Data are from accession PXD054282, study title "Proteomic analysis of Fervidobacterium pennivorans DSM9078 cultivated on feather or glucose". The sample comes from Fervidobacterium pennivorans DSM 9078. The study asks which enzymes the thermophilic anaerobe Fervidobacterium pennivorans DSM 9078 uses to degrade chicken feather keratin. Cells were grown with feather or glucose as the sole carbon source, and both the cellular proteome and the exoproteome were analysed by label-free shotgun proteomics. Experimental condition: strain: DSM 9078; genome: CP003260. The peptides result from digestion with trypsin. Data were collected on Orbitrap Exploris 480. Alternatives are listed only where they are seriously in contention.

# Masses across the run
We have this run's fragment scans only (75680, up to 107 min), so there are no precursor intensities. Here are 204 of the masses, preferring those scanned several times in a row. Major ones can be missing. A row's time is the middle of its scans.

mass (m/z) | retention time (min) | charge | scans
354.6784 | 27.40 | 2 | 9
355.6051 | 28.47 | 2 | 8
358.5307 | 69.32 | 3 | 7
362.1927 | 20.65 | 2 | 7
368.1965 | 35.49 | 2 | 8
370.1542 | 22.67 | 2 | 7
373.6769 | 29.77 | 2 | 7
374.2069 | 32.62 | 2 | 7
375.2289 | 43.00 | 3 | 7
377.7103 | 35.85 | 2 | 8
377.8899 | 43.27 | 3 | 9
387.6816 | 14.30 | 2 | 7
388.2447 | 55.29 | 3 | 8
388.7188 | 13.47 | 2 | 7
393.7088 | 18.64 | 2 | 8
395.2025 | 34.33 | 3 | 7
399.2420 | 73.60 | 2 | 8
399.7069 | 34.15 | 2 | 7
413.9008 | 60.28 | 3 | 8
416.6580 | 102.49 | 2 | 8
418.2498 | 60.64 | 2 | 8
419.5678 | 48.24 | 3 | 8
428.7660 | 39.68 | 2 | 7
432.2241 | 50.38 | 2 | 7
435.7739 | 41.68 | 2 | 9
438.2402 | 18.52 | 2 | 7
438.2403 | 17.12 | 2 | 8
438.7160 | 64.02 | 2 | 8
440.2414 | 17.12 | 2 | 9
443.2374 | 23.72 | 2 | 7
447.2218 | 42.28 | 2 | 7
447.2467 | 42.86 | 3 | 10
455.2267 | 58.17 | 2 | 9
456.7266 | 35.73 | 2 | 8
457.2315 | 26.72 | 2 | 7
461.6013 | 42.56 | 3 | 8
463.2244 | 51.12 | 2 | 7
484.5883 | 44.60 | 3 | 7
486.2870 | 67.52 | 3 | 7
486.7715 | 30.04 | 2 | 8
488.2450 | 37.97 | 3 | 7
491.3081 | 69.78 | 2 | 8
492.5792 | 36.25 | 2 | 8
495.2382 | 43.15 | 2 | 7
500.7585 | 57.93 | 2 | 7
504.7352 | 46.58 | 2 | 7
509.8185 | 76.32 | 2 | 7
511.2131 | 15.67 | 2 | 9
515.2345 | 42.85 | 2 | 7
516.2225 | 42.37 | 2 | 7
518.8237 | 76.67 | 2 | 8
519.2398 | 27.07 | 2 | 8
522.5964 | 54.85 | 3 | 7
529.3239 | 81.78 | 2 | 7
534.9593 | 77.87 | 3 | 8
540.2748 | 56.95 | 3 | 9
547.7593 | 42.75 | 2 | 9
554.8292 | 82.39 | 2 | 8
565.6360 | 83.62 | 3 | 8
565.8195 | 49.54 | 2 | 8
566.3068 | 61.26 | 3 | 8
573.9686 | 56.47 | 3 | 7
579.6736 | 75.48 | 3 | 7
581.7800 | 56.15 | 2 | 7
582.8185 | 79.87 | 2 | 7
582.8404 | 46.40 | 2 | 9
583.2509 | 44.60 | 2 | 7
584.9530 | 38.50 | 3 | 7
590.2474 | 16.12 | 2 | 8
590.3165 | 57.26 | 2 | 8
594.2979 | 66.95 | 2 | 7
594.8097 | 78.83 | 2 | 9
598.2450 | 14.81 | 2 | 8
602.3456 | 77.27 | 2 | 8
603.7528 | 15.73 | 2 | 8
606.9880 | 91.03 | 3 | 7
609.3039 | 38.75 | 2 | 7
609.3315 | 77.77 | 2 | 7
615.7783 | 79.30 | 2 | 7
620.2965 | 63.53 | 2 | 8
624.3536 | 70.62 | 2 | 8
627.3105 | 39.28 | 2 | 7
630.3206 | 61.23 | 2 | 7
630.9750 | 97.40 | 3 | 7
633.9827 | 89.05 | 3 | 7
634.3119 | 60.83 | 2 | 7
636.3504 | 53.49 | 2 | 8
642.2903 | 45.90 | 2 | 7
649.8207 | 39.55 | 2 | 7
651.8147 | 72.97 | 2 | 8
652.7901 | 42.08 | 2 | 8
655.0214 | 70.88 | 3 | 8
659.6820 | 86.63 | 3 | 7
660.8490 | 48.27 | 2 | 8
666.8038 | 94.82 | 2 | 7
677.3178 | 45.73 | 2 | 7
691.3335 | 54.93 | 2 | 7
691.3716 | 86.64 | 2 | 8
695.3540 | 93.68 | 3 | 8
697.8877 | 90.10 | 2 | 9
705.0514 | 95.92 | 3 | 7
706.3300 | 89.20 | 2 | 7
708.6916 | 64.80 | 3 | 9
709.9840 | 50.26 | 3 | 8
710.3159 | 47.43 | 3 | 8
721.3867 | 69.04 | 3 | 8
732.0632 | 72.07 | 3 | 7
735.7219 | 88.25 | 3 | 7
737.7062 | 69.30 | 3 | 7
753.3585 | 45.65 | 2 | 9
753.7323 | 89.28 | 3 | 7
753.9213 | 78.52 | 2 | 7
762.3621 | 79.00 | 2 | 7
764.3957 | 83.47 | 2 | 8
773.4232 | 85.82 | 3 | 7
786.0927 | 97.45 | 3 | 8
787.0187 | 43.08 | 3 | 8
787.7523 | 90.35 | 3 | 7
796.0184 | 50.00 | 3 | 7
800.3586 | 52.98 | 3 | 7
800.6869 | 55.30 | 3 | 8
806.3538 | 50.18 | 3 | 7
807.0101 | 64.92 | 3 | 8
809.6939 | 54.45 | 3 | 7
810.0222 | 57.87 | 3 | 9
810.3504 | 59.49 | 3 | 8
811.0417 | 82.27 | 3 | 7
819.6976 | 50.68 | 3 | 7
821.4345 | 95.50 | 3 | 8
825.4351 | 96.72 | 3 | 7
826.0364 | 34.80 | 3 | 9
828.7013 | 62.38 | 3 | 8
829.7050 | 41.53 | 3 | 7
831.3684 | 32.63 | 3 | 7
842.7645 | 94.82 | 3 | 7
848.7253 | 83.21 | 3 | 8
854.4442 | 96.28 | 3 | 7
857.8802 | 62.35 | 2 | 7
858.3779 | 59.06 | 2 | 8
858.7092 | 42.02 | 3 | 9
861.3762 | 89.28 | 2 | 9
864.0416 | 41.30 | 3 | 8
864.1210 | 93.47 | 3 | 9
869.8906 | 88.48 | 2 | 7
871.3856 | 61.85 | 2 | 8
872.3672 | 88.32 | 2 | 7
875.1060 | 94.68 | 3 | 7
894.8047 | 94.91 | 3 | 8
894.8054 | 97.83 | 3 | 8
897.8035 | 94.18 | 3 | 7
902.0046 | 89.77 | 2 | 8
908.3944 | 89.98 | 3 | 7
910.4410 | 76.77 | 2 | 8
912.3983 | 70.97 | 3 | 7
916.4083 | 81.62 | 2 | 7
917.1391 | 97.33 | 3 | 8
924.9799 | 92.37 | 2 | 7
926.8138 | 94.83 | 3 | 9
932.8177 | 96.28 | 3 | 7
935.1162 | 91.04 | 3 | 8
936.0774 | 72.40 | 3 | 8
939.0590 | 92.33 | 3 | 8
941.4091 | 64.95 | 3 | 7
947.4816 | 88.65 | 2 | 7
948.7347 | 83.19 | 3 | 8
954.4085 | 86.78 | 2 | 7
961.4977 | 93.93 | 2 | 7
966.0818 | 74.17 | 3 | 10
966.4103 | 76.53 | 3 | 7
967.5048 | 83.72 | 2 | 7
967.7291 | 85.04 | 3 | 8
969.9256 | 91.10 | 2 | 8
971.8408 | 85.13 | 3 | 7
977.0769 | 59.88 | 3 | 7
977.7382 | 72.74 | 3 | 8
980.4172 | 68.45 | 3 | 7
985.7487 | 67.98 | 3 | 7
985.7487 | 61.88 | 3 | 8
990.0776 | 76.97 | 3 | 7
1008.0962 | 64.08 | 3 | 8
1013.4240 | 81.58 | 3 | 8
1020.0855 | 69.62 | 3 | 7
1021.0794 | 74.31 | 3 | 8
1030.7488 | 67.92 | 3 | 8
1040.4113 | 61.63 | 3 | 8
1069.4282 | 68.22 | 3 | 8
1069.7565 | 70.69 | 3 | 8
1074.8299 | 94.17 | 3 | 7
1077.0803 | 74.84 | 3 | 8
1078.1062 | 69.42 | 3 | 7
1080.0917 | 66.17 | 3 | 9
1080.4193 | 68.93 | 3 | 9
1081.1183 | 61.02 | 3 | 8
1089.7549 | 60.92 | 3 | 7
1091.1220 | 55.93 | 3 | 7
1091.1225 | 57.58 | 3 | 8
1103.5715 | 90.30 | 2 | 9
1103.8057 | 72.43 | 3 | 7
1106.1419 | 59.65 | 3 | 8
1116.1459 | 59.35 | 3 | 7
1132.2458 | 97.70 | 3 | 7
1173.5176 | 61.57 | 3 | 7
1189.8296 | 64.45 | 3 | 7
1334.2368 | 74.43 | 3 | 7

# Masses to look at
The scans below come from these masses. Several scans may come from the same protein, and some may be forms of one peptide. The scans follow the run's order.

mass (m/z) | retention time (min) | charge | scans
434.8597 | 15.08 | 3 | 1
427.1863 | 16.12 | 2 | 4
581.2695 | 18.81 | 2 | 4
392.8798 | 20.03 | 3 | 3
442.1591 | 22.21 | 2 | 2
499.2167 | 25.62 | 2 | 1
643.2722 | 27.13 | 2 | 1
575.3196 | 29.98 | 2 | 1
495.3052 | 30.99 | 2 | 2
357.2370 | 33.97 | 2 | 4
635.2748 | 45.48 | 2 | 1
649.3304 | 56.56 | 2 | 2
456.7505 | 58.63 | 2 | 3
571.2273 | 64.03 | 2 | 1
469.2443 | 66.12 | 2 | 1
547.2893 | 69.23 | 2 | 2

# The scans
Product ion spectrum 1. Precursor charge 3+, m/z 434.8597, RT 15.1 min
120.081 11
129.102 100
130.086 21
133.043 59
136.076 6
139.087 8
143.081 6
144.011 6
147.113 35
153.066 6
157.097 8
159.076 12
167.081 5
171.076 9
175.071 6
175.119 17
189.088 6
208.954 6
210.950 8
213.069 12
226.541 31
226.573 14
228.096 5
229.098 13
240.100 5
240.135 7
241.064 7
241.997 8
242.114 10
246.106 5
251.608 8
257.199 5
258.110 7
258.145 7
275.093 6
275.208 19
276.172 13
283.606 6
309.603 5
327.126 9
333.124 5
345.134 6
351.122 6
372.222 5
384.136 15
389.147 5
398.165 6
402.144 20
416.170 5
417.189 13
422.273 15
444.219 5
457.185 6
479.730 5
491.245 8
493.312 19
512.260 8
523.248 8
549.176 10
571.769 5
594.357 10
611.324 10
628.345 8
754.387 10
Proposed peptides:
* C(cam)PSGM(ox)C(cam)TAFKK, 0.99
Fragment assignments: imm F (120.081), y1-H2O (129.102), y1-NH3 (130.086), a1 (133.043), y1 (147.113), int. PSG (242.114), y2-H2O (257.199), y2 (275.208), int. C(cam)TA (333.124), b4-H2O (384.136), int. PSGM(ox) (389.147), b4 (402.144), y3 (422.273), y8²⁺ (479.730), y9-CH4SO²⁺ (491.245), y4 (493.312), y9²⁺ (523.248), b5 (549.176), y10²⁺ (571.769), y5 (594.357), y6 (754.387)

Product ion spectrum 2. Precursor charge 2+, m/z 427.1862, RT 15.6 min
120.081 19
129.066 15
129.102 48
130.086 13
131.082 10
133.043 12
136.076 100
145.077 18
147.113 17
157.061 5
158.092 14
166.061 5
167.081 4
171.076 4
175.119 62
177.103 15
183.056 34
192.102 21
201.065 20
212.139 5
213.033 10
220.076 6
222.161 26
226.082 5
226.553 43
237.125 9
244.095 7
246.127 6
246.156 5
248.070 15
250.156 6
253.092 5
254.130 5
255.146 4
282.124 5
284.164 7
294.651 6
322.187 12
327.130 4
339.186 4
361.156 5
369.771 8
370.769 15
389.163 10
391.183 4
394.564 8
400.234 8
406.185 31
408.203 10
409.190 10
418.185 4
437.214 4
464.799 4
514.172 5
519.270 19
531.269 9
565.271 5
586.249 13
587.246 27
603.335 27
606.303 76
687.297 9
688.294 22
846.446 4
Proposed peptides:
* SC(cam)SLC(cam)AR, 0.98
Fragment assignments: imm C(cam) (133.043), y1-NH3 (158.092), y1 (175.119), a2 (220.076), y2 (246.156), b2 (248.070), y5-H2O²⁺ (294.651), int. C(cam)SL (361.156), y3-NH3 (389.163), y3 (406.185), prec-H2O²⁺ (418.185), y4 (519.270), y5 (606.303)

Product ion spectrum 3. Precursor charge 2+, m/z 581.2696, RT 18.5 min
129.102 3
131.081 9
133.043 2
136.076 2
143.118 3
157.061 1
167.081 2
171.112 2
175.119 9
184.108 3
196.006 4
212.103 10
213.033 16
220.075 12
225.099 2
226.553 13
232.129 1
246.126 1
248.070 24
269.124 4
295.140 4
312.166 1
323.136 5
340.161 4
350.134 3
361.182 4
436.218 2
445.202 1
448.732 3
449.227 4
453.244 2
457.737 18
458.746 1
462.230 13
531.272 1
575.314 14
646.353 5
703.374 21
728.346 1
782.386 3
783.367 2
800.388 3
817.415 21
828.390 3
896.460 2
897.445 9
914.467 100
Proposed peptides:
* SC(cam)PNGAITGER, 0.99
Fragment assignments: imm C(cam) (133.043), y1 (175.119), int. PN-CO (184.108), int. PN (212.103), a2 (220.075), b2 (248.070), int. PNG (269.124), int. PNGA (340.161), y3 (361.182), y4-NH3 (445.202), y9-H2O²⁺ (448.732), y9-NH3²⁺ (449.227), int. PNGAI (453.244), y9²⁺ (457.737), y4 (462.230), y5 (575.314), y6 (646.353), y7 (703.374), y8-NH3 (800.388), y8 (817.415), y9-H2O (896.460), y9-NH3 (897.445), y9 (914.467)

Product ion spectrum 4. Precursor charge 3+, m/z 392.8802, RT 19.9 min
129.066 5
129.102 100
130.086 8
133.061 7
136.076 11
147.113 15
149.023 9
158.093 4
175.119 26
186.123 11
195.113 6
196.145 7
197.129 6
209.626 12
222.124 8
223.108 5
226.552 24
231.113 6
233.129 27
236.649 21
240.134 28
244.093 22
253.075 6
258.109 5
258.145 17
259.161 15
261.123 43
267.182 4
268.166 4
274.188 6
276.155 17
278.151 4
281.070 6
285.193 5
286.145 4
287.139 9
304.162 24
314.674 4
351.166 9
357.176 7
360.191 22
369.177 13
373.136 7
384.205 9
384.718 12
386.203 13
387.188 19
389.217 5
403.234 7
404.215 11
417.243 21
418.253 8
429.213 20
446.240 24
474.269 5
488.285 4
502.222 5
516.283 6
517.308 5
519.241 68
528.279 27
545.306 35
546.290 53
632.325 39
Proposed peptides:
* GKPYVIDQEK, 0.99
Fragment assignments: y1-H2O (129.102), y1-NH3 (130.086), imm Y (136.076), y1 (147.113), b2 (186.123), y2-H2O (258.145), y2 (276.155), int. IDQ (357.176), int. PYV (360.191), int. DQE (373.136), y3-H2O (386.203), y3-NH3 (387.188), int. KPY (389.217), y3 (404.215), b4-NH3 (429.213), b4 (446.240), int. KPYV (488.285), y4-NH3 (502.222), y4 (519.241), b5-NH3 (528.279), b5 (545.306), y5 (632.325)

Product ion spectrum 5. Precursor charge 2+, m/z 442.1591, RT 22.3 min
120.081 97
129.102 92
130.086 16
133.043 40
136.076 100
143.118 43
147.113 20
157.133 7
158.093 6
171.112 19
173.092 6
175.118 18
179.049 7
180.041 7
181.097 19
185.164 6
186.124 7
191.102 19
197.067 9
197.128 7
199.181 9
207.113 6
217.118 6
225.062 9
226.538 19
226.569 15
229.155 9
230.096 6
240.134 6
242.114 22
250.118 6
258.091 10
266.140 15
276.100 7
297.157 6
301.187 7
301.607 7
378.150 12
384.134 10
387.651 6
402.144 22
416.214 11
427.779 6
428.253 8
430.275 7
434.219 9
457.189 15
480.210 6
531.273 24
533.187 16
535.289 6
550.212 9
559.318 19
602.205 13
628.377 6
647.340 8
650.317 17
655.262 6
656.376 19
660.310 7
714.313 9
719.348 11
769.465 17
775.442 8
Proposed peptides:
* C(cam)PSGMC(cam)TA, 0.60
Fragment assignments: a1 (133.043), y2-H2O (173.092), y2 (191.102), a2 (230.096), b2 (258.091), b4-H2O (384.134), b4 (402.144), b5 (533.187)

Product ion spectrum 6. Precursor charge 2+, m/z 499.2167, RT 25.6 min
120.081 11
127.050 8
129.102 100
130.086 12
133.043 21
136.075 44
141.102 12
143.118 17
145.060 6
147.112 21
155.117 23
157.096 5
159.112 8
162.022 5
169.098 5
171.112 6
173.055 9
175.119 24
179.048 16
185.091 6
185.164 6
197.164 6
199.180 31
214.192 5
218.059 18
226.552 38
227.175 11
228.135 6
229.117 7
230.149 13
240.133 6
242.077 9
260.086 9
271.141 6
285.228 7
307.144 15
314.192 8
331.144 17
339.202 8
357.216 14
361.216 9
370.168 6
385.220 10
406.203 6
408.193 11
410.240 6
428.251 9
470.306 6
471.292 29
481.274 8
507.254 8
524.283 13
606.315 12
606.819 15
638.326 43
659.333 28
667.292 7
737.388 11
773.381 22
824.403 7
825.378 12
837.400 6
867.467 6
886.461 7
Proposed peptides:
* C(cam)GLC(cam)VTKC(cam), 0.90
Fragment assignments: a1 (133.043), y1 (179.048), b2 (218.059), y2 (307.144), b3 (331.144), y3 (408.193), y4 (507.254), y5 (667.292), y7 (837.400)

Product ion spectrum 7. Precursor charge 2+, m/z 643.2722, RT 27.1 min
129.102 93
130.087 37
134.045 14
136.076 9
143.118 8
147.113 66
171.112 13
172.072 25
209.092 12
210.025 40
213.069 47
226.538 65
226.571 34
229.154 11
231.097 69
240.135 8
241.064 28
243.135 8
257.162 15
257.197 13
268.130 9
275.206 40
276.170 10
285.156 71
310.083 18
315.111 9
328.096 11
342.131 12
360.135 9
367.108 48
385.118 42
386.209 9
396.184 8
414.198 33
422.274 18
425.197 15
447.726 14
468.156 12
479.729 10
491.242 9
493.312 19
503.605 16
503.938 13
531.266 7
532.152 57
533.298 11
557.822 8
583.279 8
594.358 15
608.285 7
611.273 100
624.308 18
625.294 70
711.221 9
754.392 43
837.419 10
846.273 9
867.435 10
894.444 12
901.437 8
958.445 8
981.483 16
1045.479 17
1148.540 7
Against scan 1, the neutral mass is about 17.03 Da lighter. The peaks in common include that scan's y1, y2, y3, y4, y5, y6 and y8²⁺. Moved by the same mass: scan 1's b4 to 385.118, b5 to 532.152.
Proposed peptides:
* C(pyrocam)PSGM(ox)C(cam)TAFKK, 0.75
Fragment assignments: y1-H2O (129.102), y1-NH3 (130.087), y1 (147.113), a2 (213.069), b2 (241.064), y2-H2O (257.197), y2 (275.206), b3-H2O (310.083), b3 (328.096), b4-H2O (367.108), b4 (385.118), y3 (422.274), y8-CH4SO²⁺ (447.726), b5-CH4SO (468.156), y8²⁺ (479.729), y4 (493.312), b5 (532.152), y5 (594.358), prec-CH4SO²⁺ (611.273), y6 (754.392), y8-CH4SO (894.444), y7 (901.437), y8 (958.445), y9-CH4SO (981.483), y9 (1045.479)

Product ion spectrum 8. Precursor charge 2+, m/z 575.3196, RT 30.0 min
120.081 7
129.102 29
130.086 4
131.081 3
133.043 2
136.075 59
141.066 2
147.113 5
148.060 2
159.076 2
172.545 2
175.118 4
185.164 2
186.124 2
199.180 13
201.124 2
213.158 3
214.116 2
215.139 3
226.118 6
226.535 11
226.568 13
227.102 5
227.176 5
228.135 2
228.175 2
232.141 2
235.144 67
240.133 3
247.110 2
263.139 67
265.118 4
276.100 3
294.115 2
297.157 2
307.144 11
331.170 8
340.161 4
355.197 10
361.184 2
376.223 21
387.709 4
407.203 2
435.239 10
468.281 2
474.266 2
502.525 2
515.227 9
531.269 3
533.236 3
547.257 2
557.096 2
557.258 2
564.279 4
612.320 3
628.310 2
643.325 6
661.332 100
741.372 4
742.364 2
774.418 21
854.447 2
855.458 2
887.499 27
Proposed peptides:
* YVIIPEKC(cam)K, 0.99
Fragment assignments: y1-H2O (129.102), y1-NH3 (130.086), imm C(cam) (133.043), imm Y (136.075), y1 (147.113), int. VI-CO (185.164), int. II-CO (199.180), int. VI (213.158), int. PE (227.102), int. II (227.176), a2 (235.144), b2 (263.139), y2 (307.144), y5²⁺ (331.170), int. PEK (355.197), b3 (376.223), y6²⁺ (387.709), y3 (435.239), int. IPEK (468.281), int. PEKC(cam) (515.227), y4-NH3 (547.257), y4 (564.279), y5-H2O (643.325), y5 (661.332), y6 (774.418), y7 (887.499)

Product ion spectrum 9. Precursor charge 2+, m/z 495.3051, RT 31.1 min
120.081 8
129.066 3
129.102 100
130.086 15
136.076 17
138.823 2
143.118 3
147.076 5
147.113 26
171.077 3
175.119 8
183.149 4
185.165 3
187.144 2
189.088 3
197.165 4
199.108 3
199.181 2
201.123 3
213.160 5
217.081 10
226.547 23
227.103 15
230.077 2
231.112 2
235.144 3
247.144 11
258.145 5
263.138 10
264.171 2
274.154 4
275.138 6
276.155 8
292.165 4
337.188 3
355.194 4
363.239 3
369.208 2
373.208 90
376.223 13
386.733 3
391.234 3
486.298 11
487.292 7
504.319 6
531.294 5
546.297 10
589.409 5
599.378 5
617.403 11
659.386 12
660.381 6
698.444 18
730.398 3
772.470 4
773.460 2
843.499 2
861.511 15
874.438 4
Proposed peptides:
* KYVIIPEK, 0.99
Fragment assignments: y1-H2O (129.102), y1-NH3 (130.086), imm Y (136.076), y1 (147.113), int. VI-CO (185.165), int. PE-CO (199.108), int. VI (213.160), int. PE (227.103), int. YV-CO (235.144), y2-H2O (258.145), int. YV (263.138), a2 (264.171), b2-H2O (274.154), b2-NH3 (275.138), y2 (276.155), b2 (292.165), y3-H2O (355.194), a3 (363.239), y3 (373.208), int. YVI (376.223), b3 (391.234), y4 (486.298), b4-NH3 (487.292), b4 (504.319), a5 (589.409), y5 (599.378), b5 (617.403), y6 (698.444), b7 (843.499), y7 (861.511)

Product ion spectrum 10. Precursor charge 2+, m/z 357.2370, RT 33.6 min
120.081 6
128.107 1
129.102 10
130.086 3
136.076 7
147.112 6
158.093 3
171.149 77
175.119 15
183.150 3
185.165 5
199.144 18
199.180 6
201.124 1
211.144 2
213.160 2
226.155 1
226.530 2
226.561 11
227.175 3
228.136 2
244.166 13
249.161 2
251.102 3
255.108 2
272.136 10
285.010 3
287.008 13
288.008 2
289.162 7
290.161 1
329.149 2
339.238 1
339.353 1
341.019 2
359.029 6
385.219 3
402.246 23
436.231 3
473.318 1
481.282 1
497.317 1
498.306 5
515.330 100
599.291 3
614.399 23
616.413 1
Proposed peptides: unknown

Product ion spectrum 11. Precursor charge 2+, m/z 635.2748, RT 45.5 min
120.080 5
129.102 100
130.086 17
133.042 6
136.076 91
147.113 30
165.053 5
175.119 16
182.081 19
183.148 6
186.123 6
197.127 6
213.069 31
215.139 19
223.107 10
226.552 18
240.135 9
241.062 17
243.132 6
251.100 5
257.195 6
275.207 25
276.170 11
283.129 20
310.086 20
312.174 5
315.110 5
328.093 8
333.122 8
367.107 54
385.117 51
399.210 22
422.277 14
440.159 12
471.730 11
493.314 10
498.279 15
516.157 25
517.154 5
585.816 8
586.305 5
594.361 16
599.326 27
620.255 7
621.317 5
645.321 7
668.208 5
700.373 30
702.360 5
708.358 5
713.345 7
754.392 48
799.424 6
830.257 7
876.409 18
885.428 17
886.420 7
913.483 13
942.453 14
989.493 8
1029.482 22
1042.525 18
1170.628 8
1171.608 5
Relative to scan 1, this peptide measures about 33.02 Da lighter. Shared peaks include that scan's y1, y2, y3, y4, y5 and y6. Moved by the same mass: that scan's b5 to 516.157.
Proposed peptides:
* C(pyrocam)PSGMC(cam)TAFKK, 0.75
Fragment assignments: imm F (120.080), y1-H2O (129.102), y1-NH3 (130.086), imm C(cam) (133.042), y1 (147.113), a2 (213.069), b2 (241.062), y2-H2O (257.195), y2 (275.207), int. FK (276.170), b3-H2O (310.086), int. C(cam)TA-H2O (315.110), b3 (328.093), int. C(cam)TA (333.122), b4-H2O (367.107), b4 (385.117), y3 (422.277), y8²⁺ (471.730), y4 (493.314), b5 (516.157), y5 (594.361), y6 (754.392), b8-H2O (830.257), y7 (885.428), y8 (942.453), y9 (1029.482)

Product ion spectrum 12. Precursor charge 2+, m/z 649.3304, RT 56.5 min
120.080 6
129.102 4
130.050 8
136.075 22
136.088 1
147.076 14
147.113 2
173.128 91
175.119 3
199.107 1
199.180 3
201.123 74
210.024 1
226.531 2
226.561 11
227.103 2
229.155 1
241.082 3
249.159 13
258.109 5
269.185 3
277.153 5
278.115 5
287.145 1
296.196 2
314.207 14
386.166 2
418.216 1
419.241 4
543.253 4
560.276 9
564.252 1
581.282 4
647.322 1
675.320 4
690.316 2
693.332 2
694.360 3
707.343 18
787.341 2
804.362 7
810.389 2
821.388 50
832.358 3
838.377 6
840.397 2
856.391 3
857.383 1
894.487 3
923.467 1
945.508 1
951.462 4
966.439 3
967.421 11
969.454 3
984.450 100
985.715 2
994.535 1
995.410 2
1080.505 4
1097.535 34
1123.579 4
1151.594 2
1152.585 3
Proposed peptides:
* SLIYNFRQEQ, 0.99
Fragment assignments: imm F (120.080), y1-NH3 (130.050), imm Y (136.075), y1 (147.076), a2 (173.128), b2 (201.123), int. IY-CO (249.159), y2-H2O (258.109), int. IY (277.153), int. YN (278.115), b3-H2O (296.196), b3 (314.207), y3-H2O (386.166), int. NFR (418.216), y4-NH3 (543.253), y4 (560.276), int. YNFR (581.282), y5-NH3 (690.316), y5 (707.343), y6-NH3 (804.362), y6 (821.388), b7 (894.487), y7-H2O (966.439), y7-NH3 (967.421), y7 (984.450), y8-NH3 (1080.505), y8 (1097.535)

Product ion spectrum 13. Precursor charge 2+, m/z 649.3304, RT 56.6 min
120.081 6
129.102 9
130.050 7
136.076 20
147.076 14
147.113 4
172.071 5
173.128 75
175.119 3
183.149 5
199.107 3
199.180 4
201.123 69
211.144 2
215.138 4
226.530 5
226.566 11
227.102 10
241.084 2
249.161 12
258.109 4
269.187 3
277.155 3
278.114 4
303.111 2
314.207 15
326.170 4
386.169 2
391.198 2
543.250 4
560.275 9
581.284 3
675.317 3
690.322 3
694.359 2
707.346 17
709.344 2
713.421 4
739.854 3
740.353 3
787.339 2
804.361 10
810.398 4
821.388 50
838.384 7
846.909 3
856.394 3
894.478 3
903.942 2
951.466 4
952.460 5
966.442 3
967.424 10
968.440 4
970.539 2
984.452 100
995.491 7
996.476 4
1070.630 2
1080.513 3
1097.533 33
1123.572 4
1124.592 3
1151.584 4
The same precursor as scan 12 and at about the same time. The peaks in common include that scan's b3, b7, y1, y4, y5, y6, y7 and y8.
Proposed peptides:
* SLIYNFRQEQ, 0.99
Fragment assignments: imm F (120.081), y1-NH3 (130.050), imm Y (136.076), y1 (147.076), a2 (173.128), b2 (201.123), int. IY-CO (249.161), y2-H2O (258.109), int. IY (277.155), int. YN (278.114), b3 (314.207), y3-H2O (386.169), int. IYN (391.198), y4-NH3 (543.250), y4 (560.275), int. YNFR (581.284), y5-NH3 (690.322), y5 (707.346), y6-NH3 (804.361), y6 (821.388), b7 (894.478), y7-H2O (966.442), y7-NH3 (967.424), y7 (984.452), y8-NH3 (1080.513), y8 (1097.533), b9 (1151.584)

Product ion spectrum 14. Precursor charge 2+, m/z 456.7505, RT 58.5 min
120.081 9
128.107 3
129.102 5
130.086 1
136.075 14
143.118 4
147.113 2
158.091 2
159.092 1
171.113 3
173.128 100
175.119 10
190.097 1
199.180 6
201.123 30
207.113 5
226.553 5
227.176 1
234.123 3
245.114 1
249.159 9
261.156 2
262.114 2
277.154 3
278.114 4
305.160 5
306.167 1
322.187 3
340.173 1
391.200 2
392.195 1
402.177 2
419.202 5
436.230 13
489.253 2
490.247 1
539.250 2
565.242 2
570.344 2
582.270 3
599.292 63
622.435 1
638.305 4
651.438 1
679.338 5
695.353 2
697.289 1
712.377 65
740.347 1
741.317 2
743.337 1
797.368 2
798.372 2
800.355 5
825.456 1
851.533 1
Against scan 12, this peptide measures about 385.16 Da lighter. Shared peaks include scan 12's b2. Shifted by that mass: scan 12's y4 to 175.119 (y1 here), y5 to 322.187 (y2 here), y6 to 436.230 (y3 here), y7 to 599.292 (y4 here), y8 to 712.377 (y5 here).
Proposed peptides:
* SLIYNFR, 0.99
Fragment assignments: imm F (120.081), imm Y (136.075), y1-NH3 (158.091), a2 (173.128), y1 (175.119), int. LI-CO (199.180), b2 (201.123), int. LI (227.176), int. IY-CO (249.159), int. IY (277.154), int. YN (278.114), y2-NH3 (305.160), y2 (322.187), int. IYN (391.200), y3-NH3 (419.202), y3 (436.230), y4-NH3 (582.270), y4 (599.292), y5-NH3 (695.353), y5 (712.377), y6 (825.456)

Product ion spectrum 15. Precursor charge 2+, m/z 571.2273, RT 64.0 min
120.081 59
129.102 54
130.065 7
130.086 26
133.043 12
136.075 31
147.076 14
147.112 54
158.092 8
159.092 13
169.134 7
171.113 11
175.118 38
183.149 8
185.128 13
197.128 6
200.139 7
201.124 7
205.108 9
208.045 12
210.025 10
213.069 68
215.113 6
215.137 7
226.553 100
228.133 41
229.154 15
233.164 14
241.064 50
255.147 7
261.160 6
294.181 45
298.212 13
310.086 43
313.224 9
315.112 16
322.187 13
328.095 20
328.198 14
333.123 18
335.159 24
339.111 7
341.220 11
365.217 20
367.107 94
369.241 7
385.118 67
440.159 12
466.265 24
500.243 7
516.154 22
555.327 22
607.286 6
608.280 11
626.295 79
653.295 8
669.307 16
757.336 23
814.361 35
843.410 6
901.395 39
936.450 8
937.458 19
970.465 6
Proposed peptides:
* C(pyrocam)PSGMC(cam)TAFK, 0.75
Fragment assignments: imm F (120.081), y1-H2O (129.102), y1-NH3 (130.086), imm C(cam) (133.043), y1 (147.112), a2 (213.069), b2 (241.064), y2 (294.181), b3-H2O (310.086), int. C(cam)TA-H2O (315.112), b3 (328.095), int. C(cam)TA (333.123), y3 (365.217), b4-H2O (367.107), b4 (385.118), y4 (466.265), b5 (516.154), y5-H2O (608.280), y5 (626.295), y6 (757.336), y7 (814.361), y8 (901.395)

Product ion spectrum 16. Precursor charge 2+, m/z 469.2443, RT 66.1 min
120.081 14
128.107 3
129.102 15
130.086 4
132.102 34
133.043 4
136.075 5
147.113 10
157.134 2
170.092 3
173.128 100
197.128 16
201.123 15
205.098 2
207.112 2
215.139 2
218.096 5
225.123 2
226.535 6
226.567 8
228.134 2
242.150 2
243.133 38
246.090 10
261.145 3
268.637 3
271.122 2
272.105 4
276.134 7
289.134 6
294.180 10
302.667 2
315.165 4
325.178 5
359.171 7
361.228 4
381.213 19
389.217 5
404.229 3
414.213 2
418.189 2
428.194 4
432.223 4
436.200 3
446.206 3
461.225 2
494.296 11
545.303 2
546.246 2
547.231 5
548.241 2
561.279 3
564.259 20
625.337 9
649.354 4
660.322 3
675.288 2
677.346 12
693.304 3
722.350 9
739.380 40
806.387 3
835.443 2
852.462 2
Proposed peptides:
* C(cam)KFGAIEL, 0.98
Fragment assignments: imm F (120.081), y1 (132.102), a1 (133.043), int. GAI (242.150), y2-H2O (243.133), y2 (261.145), b2-H2O (271.122), b2-NH3 (272.105), int. FGA (276.134), b2 (289.134), int. FGAI (389.217), int. KFGA (404.229), b3-H2O (418.189), b3 (436.200), b5-H2O (546.246), b5-NH3 (547.231), b5 (564.259), y6 (649.354), b6-NH3 (660.322), b6 (677.346), b7 (806.387)

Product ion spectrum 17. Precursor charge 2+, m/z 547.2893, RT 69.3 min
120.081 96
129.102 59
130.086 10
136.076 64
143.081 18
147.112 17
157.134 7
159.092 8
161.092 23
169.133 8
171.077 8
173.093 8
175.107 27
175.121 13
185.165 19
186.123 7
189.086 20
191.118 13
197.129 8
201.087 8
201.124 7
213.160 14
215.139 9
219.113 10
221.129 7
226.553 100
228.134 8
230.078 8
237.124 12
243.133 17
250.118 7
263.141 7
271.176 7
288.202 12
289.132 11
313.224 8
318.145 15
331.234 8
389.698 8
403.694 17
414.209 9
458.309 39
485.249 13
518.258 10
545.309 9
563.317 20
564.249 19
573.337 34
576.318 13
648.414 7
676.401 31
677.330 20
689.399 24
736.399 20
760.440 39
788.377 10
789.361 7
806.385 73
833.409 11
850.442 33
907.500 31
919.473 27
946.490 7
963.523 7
Compared with scan 16, this peptide measures about 156.09 Da heavier. Shared peaks include that scan's b2, b5 and b7.
Proposed peptides:
* C(cam)KFGAIELVG, 0.90
Fragment assignments: imm F (120.081), y2 (175.107), b2 (289.132), b7²⁺ (403.694), b5 (564.249), b7-H2O (788.377), b7-NH3 (789.361), b7 (806.385), b8 (919.473)
Looks chimeric with: KAISYIINYDAVIR (3+, m/z 546.98): y2 (288.202), b3 (313.224), y4 (458.309), b5 (563.317), y5 (573.337), b6 (676.401), y6 (736.399), y7 (850.442), y8 (963.523)

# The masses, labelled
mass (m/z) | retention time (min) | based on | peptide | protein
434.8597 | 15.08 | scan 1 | C(cam)PSGM(ox)C(cam)TAFKK | NADH:ubiquinone oxidoreductase, NADH-binding (51 kD) subunit (H9UBT2)
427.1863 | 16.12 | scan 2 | SC(cam)SLC(cam)AR | NADH:ubiquinone oxidoreductase, NADH-binding (51 kD) subunit (H9UBT2)
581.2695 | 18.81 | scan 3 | SC(cam)PNGAITGER | NADH:ubiquinone oxidoreductase, NADH-binding (51 kD) subunit (H9UBT2)
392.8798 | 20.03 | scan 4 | GKPYVIDQEK | NADH:ubiquinone oxidoreductase, NADH-binding (51 kD) subunit (H9UBT2)
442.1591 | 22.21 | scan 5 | C(cam)PSGMC(cam)TA (uncertain) | NADH:ubiquinone oxidoreductase, NADH-binding (51 kD) subunit (H9UBT2), if the peptide is right
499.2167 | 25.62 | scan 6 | C(cam)GLC(cam)VTKC(cam) | NADH:ubiquinone oxidoreductase, NADH-binding (51 kD) subunit (H9UBT2)
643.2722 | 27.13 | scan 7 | C(pyrocam)PSGM(ox)C(cam)TAFKK (uncertain) | NADH:ubiquinone oxidoreductase, NADH-binding (51 kD) subunit (H9UBT2), if the peptide is right
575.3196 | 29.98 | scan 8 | YVIIPEKC(cam)K | NADH:ubiquinone oxidoreductase, NADH-binding (51 kD) subunit (H9UBT2)
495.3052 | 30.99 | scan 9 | KYVIIPEK | NADH:ubiquinone oxidoreductase, NADH-binding (51 kD) subunit (H9UBT2)
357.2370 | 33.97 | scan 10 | no label | -
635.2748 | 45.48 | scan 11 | C(pyrocam)PSGMC(cam)TAFKK (uncertain) | NADH:ubiquinone oxidoreductase, NADH-binding (51 kD) subunit (H9UBT2), if the peptide is right
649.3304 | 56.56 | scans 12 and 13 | SLIYNFRQEQ | ECF transporter S component (H9UDZ9)
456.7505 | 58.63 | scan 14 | SLIYNFR | ECF transporter S component (H9UDZ9)
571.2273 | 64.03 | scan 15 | C(pyrocam)PSGMC(cam)TAFK (uncertain) | NADH:ubiquinone oxidoreductase, NADH-binding (51 kD) subunit (H9UBT2), if the peptide is right
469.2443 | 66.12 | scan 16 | C(cam)KFGAIEL | NADH:ubiquinone oxidoreductase, NADH-binding (51 kD) subunit (H9UBT2)
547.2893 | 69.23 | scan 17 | C(cam)KFGAIELVG | NADH:ubiquinone oxidoreductase, NADH-binding (51 kD) subunit (H9UBT2)

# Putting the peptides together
- Scans 1, 2, 3, 4, 6, 8, 9, 16 and 17: 9 peptides of NADH:ubiquinone oxidoreductase, NADH-binding (51 kD) subunit (Ferpe_0861, H9UBT2). These scans cover residues 567-614 and 618-634 of its 634 residues. Scans 5, 7, 11 and 15 may belong here too.
- Scans 12, 13 and 14: 2 peptides of ECF transporter S component (Ferpe_1684, H9UDZ9). These scans cover residues 182-191 of its 191 residues.